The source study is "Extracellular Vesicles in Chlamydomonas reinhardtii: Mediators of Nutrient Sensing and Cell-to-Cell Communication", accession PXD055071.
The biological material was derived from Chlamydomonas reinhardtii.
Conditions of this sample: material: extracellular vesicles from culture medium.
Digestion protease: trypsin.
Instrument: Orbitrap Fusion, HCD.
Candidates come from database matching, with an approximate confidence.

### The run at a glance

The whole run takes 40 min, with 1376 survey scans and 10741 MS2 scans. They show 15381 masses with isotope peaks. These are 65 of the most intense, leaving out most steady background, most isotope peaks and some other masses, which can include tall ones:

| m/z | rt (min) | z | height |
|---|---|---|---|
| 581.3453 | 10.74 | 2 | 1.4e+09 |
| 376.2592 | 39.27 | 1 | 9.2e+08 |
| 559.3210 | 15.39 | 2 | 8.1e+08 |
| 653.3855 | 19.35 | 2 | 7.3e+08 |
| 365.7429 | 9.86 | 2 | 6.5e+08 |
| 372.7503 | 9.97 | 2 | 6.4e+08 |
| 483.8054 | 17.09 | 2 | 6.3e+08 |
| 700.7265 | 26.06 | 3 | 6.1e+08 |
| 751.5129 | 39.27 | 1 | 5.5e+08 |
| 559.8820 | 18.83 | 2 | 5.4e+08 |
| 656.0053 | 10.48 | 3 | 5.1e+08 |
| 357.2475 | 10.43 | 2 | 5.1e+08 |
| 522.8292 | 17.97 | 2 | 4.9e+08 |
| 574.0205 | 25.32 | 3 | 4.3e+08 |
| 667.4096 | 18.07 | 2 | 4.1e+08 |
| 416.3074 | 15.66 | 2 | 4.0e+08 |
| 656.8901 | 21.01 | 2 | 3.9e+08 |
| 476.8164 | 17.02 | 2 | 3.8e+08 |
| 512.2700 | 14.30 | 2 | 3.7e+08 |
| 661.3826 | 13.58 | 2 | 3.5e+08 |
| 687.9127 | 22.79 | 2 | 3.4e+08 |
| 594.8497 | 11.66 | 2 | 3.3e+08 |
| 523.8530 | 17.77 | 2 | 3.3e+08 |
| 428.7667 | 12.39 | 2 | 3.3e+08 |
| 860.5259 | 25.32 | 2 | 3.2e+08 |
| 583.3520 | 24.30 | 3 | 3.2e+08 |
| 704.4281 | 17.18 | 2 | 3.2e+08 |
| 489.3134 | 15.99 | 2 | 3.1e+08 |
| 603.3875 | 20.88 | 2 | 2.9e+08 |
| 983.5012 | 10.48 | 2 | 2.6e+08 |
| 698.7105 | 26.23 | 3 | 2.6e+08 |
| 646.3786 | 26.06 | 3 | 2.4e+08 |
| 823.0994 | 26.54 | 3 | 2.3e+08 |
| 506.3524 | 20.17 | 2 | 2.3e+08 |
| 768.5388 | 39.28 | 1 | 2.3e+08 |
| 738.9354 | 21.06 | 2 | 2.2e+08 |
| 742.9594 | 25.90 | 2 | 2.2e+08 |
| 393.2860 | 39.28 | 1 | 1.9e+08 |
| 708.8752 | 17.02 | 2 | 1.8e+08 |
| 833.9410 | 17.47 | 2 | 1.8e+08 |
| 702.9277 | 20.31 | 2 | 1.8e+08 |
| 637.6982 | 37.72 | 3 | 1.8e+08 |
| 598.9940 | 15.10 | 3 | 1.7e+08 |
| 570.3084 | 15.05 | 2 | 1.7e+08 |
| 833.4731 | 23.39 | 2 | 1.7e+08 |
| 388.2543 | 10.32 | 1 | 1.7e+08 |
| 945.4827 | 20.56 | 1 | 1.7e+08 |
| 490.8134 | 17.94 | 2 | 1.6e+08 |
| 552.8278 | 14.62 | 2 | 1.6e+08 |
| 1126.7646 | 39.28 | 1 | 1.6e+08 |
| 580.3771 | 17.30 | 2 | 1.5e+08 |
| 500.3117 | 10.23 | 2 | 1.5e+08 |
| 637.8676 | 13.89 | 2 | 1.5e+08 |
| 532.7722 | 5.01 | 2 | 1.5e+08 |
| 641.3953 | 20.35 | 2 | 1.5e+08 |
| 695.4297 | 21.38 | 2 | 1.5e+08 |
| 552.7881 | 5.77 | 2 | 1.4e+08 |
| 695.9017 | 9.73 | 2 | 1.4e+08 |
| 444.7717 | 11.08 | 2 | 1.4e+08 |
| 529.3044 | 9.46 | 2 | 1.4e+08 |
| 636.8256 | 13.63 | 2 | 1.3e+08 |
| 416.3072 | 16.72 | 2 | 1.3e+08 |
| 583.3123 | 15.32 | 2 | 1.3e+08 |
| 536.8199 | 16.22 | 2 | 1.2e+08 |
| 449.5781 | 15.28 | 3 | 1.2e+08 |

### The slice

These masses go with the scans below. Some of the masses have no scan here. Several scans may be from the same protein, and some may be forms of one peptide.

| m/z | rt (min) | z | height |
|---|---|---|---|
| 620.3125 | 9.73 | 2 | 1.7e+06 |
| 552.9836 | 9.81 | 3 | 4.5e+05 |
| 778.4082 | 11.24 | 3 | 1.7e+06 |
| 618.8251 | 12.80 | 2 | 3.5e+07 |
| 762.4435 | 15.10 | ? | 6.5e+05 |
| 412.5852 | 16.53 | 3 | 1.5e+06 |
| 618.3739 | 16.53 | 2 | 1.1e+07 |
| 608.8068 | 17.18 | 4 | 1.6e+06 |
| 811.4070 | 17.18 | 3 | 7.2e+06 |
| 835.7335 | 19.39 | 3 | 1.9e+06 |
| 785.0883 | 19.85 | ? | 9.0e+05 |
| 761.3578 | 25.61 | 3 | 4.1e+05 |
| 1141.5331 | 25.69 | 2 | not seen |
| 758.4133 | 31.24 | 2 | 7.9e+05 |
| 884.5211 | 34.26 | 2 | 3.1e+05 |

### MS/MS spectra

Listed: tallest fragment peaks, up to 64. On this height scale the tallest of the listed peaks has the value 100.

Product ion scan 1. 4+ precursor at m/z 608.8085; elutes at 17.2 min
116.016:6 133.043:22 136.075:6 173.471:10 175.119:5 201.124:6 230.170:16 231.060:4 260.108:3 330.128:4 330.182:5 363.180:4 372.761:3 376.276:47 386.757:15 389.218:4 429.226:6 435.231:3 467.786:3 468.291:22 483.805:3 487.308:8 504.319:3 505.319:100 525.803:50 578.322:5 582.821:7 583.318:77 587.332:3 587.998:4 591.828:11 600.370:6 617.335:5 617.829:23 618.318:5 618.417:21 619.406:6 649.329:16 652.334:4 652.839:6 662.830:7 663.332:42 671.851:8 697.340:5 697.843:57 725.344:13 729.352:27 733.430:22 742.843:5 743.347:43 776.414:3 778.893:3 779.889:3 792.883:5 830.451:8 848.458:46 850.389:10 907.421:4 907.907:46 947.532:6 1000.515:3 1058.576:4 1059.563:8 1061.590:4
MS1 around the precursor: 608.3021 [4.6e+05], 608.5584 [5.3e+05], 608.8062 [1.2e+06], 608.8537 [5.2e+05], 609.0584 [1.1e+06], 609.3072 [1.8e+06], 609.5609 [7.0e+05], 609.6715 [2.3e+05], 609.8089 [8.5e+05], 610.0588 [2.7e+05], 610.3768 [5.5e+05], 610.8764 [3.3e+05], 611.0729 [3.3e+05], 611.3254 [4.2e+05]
Sequences that fit:
1. (+229.16)-K(+229.16)GGAYDDC(+57.02)C(+57.02)VDDIEK(+229.16) - 99%
Labelled peaks: 505.319: y2 | 583.318: b7(2+) | 525.803: b6(2+) | 376.276: y1 | 907.907: b12(2+) | 848.458: y5 | 743.347: b9(2+) | 663.332: b8(2+) | 133.043: imm C(cam) | 733.430: y4 | 468.291: b5(2+) | 230.170: intact tag | 386.757: b4(2+) | 850.389: b11(2+) | 830.451: y5-18 | 487.308: y2-18 | 947.532: y6 | 136.075: imm Y | 792.883: b10(2+) | 330.128: internal VDD | 231.060: internal DD | 260.108: internal C(+57.02)V

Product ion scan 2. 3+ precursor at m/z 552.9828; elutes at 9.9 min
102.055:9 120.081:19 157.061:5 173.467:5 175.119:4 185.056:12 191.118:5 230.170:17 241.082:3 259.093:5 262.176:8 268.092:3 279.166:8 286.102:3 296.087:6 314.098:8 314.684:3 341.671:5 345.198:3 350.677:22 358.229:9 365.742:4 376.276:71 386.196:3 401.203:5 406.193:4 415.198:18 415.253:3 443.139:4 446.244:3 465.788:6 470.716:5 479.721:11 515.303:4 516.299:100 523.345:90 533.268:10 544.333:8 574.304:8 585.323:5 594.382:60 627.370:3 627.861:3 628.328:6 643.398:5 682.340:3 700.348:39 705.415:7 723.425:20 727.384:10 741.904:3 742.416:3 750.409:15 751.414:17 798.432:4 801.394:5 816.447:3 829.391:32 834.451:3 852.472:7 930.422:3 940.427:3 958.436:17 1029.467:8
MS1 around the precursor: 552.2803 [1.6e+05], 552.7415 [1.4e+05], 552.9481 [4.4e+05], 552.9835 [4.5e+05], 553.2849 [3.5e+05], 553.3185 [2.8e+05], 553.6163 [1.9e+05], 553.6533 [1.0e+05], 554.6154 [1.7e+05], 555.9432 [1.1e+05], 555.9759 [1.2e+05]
Sequences that fit:
1. (+229.16)-DEVK(+229.16)PPEGTAR - 90%
Labelled peaks: 230.170: intact tag | 727.384: y7 | 533.268: y5 | 102.055: imm E | 465.788: b4(2+) | 175.119: y1 | 627.370: b7(2+) | 741.904: b10(2+) | 345.198: b1 | 446.244: a2

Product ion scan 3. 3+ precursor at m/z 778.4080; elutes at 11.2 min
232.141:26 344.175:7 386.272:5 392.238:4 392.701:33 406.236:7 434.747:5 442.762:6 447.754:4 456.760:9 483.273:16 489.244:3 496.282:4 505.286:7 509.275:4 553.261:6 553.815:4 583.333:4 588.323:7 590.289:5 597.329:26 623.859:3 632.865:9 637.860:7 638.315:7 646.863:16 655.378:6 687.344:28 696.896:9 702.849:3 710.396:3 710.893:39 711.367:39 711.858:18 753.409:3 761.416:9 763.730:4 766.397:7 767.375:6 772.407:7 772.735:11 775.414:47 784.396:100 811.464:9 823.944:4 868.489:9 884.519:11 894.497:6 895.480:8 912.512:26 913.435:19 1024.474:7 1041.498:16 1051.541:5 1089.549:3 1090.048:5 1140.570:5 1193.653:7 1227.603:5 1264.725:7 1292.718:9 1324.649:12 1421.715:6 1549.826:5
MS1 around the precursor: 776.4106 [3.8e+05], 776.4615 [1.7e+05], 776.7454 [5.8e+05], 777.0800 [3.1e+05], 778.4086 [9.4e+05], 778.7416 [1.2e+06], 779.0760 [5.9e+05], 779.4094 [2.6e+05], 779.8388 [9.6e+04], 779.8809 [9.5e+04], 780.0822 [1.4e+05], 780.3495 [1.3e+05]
Sequences that fit:
1. (+229.16)-RPAQETPPSVQEPPTAADGR - 99%
Labelled peaks: 784.396: y8 | 775.414: b12(2+) | 710.893: b11(2+) | 392.701: y8(2+) | 687.344: y7 | 232.141: y2 | 912.512: b6 | 597.329: b9(2+) | 913.435: y9 | 646.863: b10(2+) | 1041.498: y10 | 1324.649: y13 | 884.519: a6 | 772.735: precursor-17(3+) | 456.760: b6(2+) | 1292.718: b10 | 811.464: b5 | 895.480: b6-17 | 1024.474: y10-17 | 344.175: y7(2+) | 1193.653: b9 | 638.315: internal PPSVQE | 505.286: b7(2+) | 637.860: b10-18(2+) | 406.236: b5(2+) | 772.407: precursor-18(3+) | 588.323: b9-18(2+) | 1264.725: a10 | 553.261: internal PPTAAD | 894.497: b6-18 | 767.375: y8-17 | 1421.715: y14 | 386.272: b1 | 1051.541: b18(2+) | 590.289: y6 | 1140.570: y11 | 1227.603: y12 | 1549.826: b12 | 553.815: b8(2+) | 496.282: b7-18(2+) | 447.754: b6-18(2+) | 509.275: internal PPSVQ | 823.944: b13(2+) | 489.244: y5 | 702.849: y14-17(2+)

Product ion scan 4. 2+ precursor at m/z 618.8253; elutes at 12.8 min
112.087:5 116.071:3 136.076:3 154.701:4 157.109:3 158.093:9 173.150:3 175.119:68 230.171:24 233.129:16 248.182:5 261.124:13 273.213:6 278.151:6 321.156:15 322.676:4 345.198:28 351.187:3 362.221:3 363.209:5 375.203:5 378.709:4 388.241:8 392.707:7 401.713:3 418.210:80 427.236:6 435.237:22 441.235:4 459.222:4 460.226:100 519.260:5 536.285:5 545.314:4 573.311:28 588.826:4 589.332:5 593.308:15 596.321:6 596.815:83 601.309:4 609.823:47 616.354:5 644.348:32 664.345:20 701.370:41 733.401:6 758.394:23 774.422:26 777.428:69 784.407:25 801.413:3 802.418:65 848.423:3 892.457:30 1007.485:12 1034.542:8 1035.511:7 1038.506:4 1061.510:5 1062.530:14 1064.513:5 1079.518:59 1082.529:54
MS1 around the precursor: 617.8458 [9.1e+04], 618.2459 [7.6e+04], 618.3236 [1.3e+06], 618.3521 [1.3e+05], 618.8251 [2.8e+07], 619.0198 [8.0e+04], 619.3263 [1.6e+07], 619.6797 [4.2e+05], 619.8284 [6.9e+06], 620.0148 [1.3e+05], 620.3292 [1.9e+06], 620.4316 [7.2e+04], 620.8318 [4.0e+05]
Sequences that fit:
1. (+229.16)-DDLAGTPYR - 99%
Labelled peaks: 460.226: b2 | 418.210: y3-17 | 777.428: y7 | 175.119: y1 | 802.418: b6 | 609.823: precursor-18(2+) | 701.370: b5 | 644.348: b4 | 892.457: y8 | 345.198: b1 | 573.311: b3 | 774.422: a6 | 784.407: b6-18 | 230.171: intact tag | 435.237: y3 | 664.345: y6 | 233.129: internal PY-28 | 321.156: y2-17 | 593.308: y5 | 1062.530: b8 | 261.124: internal PY | 158.093: y1-17 | 1034.542: a8 | 536.285: y4 | 519.260: y4-17 | 616.354: a4 | 112.087: imm R-17 | 545.314: a3 | 157.109: y1-18 | 136.076: imm Y

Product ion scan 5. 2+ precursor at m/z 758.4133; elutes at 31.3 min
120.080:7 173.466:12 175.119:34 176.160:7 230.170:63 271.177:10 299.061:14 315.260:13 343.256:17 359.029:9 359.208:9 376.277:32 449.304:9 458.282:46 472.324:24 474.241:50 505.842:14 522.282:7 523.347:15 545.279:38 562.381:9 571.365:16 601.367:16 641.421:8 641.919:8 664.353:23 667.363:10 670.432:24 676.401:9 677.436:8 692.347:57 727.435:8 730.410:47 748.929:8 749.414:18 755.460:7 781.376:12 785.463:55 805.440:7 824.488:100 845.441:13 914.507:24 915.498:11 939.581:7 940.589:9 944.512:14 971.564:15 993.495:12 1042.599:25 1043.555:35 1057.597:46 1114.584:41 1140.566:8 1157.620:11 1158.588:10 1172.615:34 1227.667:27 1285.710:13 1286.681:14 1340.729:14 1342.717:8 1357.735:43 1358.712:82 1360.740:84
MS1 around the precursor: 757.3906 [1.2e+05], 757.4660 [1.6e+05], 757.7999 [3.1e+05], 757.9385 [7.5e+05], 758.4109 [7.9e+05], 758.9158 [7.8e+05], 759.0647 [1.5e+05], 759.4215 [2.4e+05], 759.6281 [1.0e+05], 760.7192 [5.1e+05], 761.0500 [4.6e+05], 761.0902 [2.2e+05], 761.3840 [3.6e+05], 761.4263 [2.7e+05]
Sequences that fit:
1. (+229.16)-EDAFPGFFK(+229.16) - 99%
Labelled peaks: 824.488: y5 | 230.170: intact tag | 692.347: b4 | 474.241: b2 | 545.279: b3 | 376.277: y1 | 1042.599: y7 | 664.353: a4 | 749.414: precursor-18(2+) | 971.564: y6 | 523.347: y2 | 993.495: b7 | 1157.620: y8 | 727.435: y4 | 1140.566: b8 | 120.080: imm F

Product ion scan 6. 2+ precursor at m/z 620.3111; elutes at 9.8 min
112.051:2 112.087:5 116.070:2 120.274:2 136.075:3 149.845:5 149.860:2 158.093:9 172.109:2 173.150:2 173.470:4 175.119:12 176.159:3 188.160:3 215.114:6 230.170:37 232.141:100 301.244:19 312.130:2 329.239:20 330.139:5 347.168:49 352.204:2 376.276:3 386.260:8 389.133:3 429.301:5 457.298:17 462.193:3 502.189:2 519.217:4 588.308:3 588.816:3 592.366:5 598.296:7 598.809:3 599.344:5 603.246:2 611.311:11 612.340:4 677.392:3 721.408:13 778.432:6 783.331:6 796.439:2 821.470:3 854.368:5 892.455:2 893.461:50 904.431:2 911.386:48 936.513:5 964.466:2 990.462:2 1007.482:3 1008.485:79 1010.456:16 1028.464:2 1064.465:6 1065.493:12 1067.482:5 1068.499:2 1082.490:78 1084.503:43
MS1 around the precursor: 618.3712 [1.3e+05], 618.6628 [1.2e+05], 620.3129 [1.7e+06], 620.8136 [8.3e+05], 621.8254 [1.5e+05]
Sequences that fit:
1. (+229.16)-VGAYTGDDGR - 99%
Labelled peaks: 232.141: y2 | 1008.485: b8 | 893.461: b7 | 347.168: y3 | 911.386: y9 | 230.170: intact tag | 329.239: b1 | 301.244: a1 | 457.298: b3 | 721.408: b5 | 175.119: y1 | 1065.493: b9 | 611.311: precursor-18(2+) | 158.093: y1-17 | 386.260: b2 | 783.331: y7 | 778.432: b6 | 215.114: y2-17 | 854.368: y8 | 429.301: a3 | 112.087: imm R-17 | 330.139: y3-17 | 519.217: y5 | 136.075: imm Y | 389.133: internal TGDD | 462.193: y4 | 502.189: y5-17 | 990.462: b8-18

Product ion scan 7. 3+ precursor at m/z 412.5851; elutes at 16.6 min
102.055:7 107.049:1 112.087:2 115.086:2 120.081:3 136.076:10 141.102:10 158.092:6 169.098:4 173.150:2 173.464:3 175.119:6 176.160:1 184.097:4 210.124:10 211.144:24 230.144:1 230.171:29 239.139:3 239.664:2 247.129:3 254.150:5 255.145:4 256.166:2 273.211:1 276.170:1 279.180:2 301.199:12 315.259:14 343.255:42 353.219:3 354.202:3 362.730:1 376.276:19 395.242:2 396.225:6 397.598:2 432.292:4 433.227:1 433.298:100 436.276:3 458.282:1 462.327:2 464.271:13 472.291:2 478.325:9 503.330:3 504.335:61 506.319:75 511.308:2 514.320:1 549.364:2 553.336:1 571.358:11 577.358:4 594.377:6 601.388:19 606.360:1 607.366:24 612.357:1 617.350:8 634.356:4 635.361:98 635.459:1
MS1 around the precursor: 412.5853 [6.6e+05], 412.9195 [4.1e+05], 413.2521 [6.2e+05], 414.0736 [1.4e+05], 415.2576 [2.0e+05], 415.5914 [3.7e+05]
Sequences that fit:
1. (+229.16)-LYEPAGK(+229.16) - 99%
Labelled peaks: 433.298: y2 | 635.361: b3 | 506.319: b2 | 504.335: y3 | 343.255: b1 | 230.171: intact tag | 607.366: a3 | 376.276: y1 | 601.388: y4 | 315.259: a1 | 301.199: y4(2+) | 141.102: internal PA-28 | 136.076: imm Y | 478.325: a2 | 617.350: b3-18 | 102.055: imm E | 169.098: internal PA

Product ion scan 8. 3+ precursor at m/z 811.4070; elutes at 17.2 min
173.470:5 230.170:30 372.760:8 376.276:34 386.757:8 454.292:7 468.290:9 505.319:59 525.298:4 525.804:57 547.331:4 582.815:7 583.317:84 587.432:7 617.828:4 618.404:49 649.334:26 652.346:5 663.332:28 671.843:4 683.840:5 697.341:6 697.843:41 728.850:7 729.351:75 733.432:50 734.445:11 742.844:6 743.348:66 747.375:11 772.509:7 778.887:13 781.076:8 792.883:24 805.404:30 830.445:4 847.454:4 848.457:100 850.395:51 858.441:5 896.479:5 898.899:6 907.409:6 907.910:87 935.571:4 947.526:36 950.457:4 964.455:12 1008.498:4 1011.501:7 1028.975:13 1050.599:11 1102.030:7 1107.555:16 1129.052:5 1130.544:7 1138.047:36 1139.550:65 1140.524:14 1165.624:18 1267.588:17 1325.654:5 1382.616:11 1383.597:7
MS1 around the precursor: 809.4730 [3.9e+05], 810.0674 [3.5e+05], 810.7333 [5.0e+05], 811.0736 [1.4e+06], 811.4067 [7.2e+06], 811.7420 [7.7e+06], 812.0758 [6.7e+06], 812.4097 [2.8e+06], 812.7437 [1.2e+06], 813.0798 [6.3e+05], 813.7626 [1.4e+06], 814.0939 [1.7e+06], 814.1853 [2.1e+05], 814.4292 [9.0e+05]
The same neutral mass as scan 1, at another charge and at about the same time. Shared peaks include scan 1's b10(2+), b11(2+), b12(2+), y1, y2, y4, y5 and y6.
Sequences that fit:
1. (+229.16)-K(+229.16)GGAYDDC(+57.02)C(+57.02)VDDIEK(+229.16) - 99%
Labelled peaks: 848.457: y5 | 907.910: b12(2+) | 583.317: b7(2+) | 743.348: b9(2+) | 505.319: y2 | 525.804: b6(2+) | 850.395: b11(2+) | 733.432: y4 | 618.404: y3 | 947.526: y6 | 376.276: y1 | 805.404: precursor-18(3+) | 230.170: intact tag | 663.332: b8(2+) | 792.883: b10(2+) | 1165.624: b7 | 1267.588: y8 | 1107.555: y7 | 1028.975: b14(2+) | 964.455: b13(2+) | 1050.599: b6 | 1382.616: y9 | 468.290: b5(2+) | 386.757: b4(2+) | 772.509: b4 | 587.432: b1 | 898.899: b12-18(2+) | 1325.654: b8 | 935.571: b5 | 830.445: y5-18

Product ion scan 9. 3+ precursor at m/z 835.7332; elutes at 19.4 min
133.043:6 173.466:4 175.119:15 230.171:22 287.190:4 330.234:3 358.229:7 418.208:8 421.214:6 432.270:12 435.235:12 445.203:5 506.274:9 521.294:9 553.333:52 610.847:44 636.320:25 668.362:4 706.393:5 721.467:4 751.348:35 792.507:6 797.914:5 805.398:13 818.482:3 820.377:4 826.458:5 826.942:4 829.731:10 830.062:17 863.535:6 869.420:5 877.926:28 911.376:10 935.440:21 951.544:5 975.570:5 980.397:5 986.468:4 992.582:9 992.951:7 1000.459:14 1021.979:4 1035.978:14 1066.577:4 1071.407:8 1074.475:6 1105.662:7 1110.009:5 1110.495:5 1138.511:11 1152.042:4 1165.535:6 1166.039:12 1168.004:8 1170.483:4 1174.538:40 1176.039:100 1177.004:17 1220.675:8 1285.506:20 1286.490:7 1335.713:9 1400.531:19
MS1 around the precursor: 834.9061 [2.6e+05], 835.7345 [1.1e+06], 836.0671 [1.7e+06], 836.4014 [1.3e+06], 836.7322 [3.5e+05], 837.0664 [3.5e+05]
Sequences that fit:
1. (+229.16)-GAYDDC(+57.02)C(+57.02)VDDIEK(+229.16)APYR - 99%
Labelled peaks: 553.333: y7(2+) | 610.847: y8(2+) | 751.348: b5 | 877.926: y12(2+) | 636.320: b4 | 230.171: intact tag | 935.440: y13(2+) | 1285.506: b9 | 1400.531: b10 | 830.062: precursor-17(3+) | 175.119: y1 | 1000.459: b13(2+) | 1035.978: b14(2+) | 435.235: y3 | 432.270: y5(2+) | 1166.039: b16(2+) | 911.376: b6 | 829.731: precursor-18(3+) | 506.274: y4 | 521.294: b3 | 992.582: y6 | 1335.713: y9 | 1071.407: b7 | 1220.675: y8 | 418.208: y3-17 | 358.229: b2 | 992.951: y14(2+) | 1105.662: y7 | 1074.475: y15(2+) | 133.043: imm C(cam) | 863.535: y5 | 869.420: y12-17(2+) | 1110.009: y16(2+) | 797.914: y11(2+) | 1170.483: b8 | 287.190: b1 | 668.362: y9(2+) | 330.234: a2

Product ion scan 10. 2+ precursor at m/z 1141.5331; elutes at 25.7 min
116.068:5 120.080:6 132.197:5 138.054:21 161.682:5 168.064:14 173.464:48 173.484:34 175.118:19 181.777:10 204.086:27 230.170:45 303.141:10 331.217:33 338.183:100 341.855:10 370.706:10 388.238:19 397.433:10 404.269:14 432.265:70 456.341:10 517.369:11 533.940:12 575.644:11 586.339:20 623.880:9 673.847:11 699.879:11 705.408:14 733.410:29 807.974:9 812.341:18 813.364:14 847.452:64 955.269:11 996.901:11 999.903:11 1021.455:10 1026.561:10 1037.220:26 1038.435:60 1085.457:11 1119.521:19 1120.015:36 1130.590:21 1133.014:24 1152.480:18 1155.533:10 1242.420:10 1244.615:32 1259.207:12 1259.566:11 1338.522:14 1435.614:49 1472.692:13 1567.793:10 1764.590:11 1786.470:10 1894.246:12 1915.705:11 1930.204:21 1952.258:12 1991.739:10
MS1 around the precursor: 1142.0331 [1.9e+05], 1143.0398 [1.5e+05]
Sequences that fit:
1. (+229.16)-TTPGFNPWNPETEEDYR - 99%
Labelled peaks: 338.183: y2 | 432.265: b2 | 847.452: b6 | 1038.435: y8 | 1435.614: y11 | 230.170: intact tag | 331.217: b1 | 1244.615: b9 | 733.410: b5 | 1133.014: precursor-17(2+) | 1130.590: b8 | 586.339: b4 | 175.118: y1 | 812.341: y6 | 1152.480: y9 | 404.269: a2 | 705.408: a5 | 120.080: imm F

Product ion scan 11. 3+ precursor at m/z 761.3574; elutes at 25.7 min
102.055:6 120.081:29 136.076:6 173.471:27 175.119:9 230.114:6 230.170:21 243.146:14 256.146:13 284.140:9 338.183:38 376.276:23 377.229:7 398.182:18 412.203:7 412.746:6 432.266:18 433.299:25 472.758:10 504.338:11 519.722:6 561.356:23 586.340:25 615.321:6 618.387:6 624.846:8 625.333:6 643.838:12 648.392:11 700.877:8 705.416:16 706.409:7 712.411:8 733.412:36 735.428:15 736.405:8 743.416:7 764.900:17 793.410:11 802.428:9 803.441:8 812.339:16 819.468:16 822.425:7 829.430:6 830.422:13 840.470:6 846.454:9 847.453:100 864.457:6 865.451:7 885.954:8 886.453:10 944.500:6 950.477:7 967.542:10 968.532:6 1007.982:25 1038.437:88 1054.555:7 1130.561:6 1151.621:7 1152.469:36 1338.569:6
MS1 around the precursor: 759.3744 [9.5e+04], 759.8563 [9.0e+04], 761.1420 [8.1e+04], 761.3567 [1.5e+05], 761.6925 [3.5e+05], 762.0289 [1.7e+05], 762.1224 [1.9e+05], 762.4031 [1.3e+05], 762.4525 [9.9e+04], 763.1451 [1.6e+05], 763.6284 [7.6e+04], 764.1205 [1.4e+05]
The same neutral mass as scan 10, at another charge and at about the same time. Recurring here: scan 10's b4, b5, b6, y1, y2, y6, y8 and y9.
Sequences that fit:
1. (+229.16)-TTPGFNPWNPETEEDYR - 99%
Labelled peaks: 847.453: b6 | 1038.437: y8 | 338.183: y2 | 733.412: b5 | 1152.469: y9 | 120.081: imm F | 586.340: b4 | 230.170: intact tag | 432.266: b2 | 398.182: internal NPW | 705.416: a5 | 812.339: y6 | 830.422: b6-17 | 256.146: internal PW-28 | 284.140: internal PW | 175.119: y1 | 1338.569: y10 | 519.722: y8(2+) | 102.055: imm E | 944.500: b7 | 136.076: imm Y | 829.430: b6-18

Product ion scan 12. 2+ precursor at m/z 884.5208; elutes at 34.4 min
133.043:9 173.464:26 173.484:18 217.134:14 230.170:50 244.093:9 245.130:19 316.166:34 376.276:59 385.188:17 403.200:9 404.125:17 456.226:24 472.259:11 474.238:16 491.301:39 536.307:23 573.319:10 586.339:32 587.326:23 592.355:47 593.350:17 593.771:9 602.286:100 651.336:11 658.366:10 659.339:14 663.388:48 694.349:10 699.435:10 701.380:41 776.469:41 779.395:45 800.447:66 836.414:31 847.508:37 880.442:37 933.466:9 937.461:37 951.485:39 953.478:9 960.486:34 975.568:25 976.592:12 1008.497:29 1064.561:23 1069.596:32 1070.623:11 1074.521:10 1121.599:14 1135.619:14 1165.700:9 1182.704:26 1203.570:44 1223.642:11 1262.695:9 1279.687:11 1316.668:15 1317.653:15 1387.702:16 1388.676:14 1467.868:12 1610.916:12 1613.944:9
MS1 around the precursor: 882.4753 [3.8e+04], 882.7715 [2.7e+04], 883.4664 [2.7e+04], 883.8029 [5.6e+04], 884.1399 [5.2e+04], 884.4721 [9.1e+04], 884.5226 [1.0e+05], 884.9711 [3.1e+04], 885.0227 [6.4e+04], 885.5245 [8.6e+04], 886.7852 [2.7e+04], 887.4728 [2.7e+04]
Sequences that fit:
1. (+229.16)-ALGDLPAVQALPAFR - 60%
Labelled peaks: 230.170: intact tag | 1069.596: y10 | 586.339: b4 | 1182.704: y11 | 699.435: b5 | 1165.700: b10

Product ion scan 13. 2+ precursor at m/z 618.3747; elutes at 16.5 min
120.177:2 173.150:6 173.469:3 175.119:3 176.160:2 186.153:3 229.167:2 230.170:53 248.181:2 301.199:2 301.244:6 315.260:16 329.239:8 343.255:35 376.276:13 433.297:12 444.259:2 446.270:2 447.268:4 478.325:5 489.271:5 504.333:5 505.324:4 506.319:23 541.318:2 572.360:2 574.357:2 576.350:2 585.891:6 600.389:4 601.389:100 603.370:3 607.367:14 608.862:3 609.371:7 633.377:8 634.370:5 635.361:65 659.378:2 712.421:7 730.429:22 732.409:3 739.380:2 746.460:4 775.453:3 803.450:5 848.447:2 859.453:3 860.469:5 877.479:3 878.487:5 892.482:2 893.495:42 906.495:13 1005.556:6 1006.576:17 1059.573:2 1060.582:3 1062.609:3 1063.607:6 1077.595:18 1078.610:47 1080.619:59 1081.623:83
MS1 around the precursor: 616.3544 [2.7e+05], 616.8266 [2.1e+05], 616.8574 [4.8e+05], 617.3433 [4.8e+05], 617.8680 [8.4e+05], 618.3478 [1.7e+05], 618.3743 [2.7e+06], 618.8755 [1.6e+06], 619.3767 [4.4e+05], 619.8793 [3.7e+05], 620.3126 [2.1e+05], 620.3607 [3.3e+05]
Same neutral mass as scan 7, in a different charge state and at about the same time. The peaks in common include that scan's b1, b2, b3, y1, y2, y3, y4 and y4(2+).
Sequences that fit:
1. (+229.16)-LYEPAGK(+229.16) - 99%
Labelled peaks: 601.389: y4 | 635.361: b3 | 230.170: intact tag | 893.495: y6 | 343.255: b1 | 506.319: b2 | 730.429: y5 | 315.260: a1 | 607.367: a3 | 376.276: y1 | 433.297: y2 | 609.371: precursor-18(2+) | 712.421: y5-18 | 504.333: y3 | 803.450: b5 | 860.469: b6 | 478.325: a2 | 732.409: b4 | 775.453: a5 | 301.199: y4(2+)

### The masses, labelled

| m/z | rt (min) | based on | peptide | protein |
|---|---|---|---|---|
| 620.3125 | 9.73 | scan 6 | (+229.16)-VGAYTGDDGR | Intron-binding protein aquarius (A0A2K3DR41) |
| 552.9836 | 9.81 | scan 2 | (+229.16)-DEVK(+229.16)PPEGTAR | Intron-binding protein aquarius (A0A2K3DR41) |
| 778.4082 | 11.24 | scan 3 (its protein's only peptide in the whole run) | (+229.16)-RPAQETPPSVQEPPTAADGR | Uncharacterized protein (A0A2K3E810) (rests on one peptide) |
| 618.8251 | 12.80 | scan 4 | (+229.16)-DDLAGTPYR | Pherophorin domain-containing protein (A0A2K3DW03) |
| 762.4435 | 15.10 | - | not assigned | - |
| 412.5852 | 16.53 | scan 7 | (+229.16)-LYEPAGK(+229.16) | Amine oxidase (A0A2K3CZT6) |
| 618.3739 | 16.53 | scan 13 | (+229.16)-LYEPAGK(+229.16) | Amine oxidase (A0A2K3CZT6) |
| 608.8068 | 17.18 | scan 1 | (+229.16)-K(+229.16)GGAYDDC(+57.02)C(+57.02)VDDIEK(+229.16) | Pherophorin domain-containing protein (A0A2K3DW03) |
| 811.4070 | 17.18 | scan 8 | (+229.16)-K(+229.16)GGAYDDC(+57.02)C(+57.02)VDDIEK(+229.16) | Pherophorin domain-containing protein (A0A2K3DW03) |
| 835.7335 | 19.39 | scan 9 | (+229.16)-GAYDDC(+57.02)C(+57.02)VDDIEK(+229.16)APYR | Pherophorin domain-containing protein (A0A2K3DW03) |
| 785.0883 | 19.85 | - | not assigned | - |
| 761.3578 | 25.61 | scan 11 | (+229.16)-TTPGFNPWNPETEEDYR | Amine oxidase (A0A2K3CZT6) |
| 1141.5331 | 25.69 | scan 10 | (+229.16)-TTPGFNPWNPETEEDYR | Amine oxidase (A0A2K3CZT6) |
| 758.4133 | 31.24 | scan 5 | (+229.16)-EDAFPGFFK(+229.16) | Intron-binding protein aquarius (A0A2K3DR41) |
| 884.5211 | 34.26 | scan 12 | (+229.16)-ALGDLPAVQALPAFR (uncertain) | Intron-binding protein aquarius (A0A2K3DR41), if the peptide is right |

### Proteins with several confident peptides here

- Scans 1, 4, 8 and 9: 3 peptides of Pherophorin domain-containing protein (CHLRE_03g155300v5, A0A2K3DW03). These scans cover residues 411-429 and 586-594 of its 756 residues.
- Scans 2, 5 and 6: 3 peptides of Intron-binding protein aquarius (CHLRE_06g300750v5, A0A2K3DR41). These scans cover residues 221-229, 841-850 and 972-982 of its 1844 residues. Scan 12 may belong here too.
- Scans 7, 10, 11 and 13: 2 peptides of Amine oxidase (CHLRE_13g572750v5, A0A2K3CZT6). These scans cover residues 365-381 and 405-411 of its 869 residues.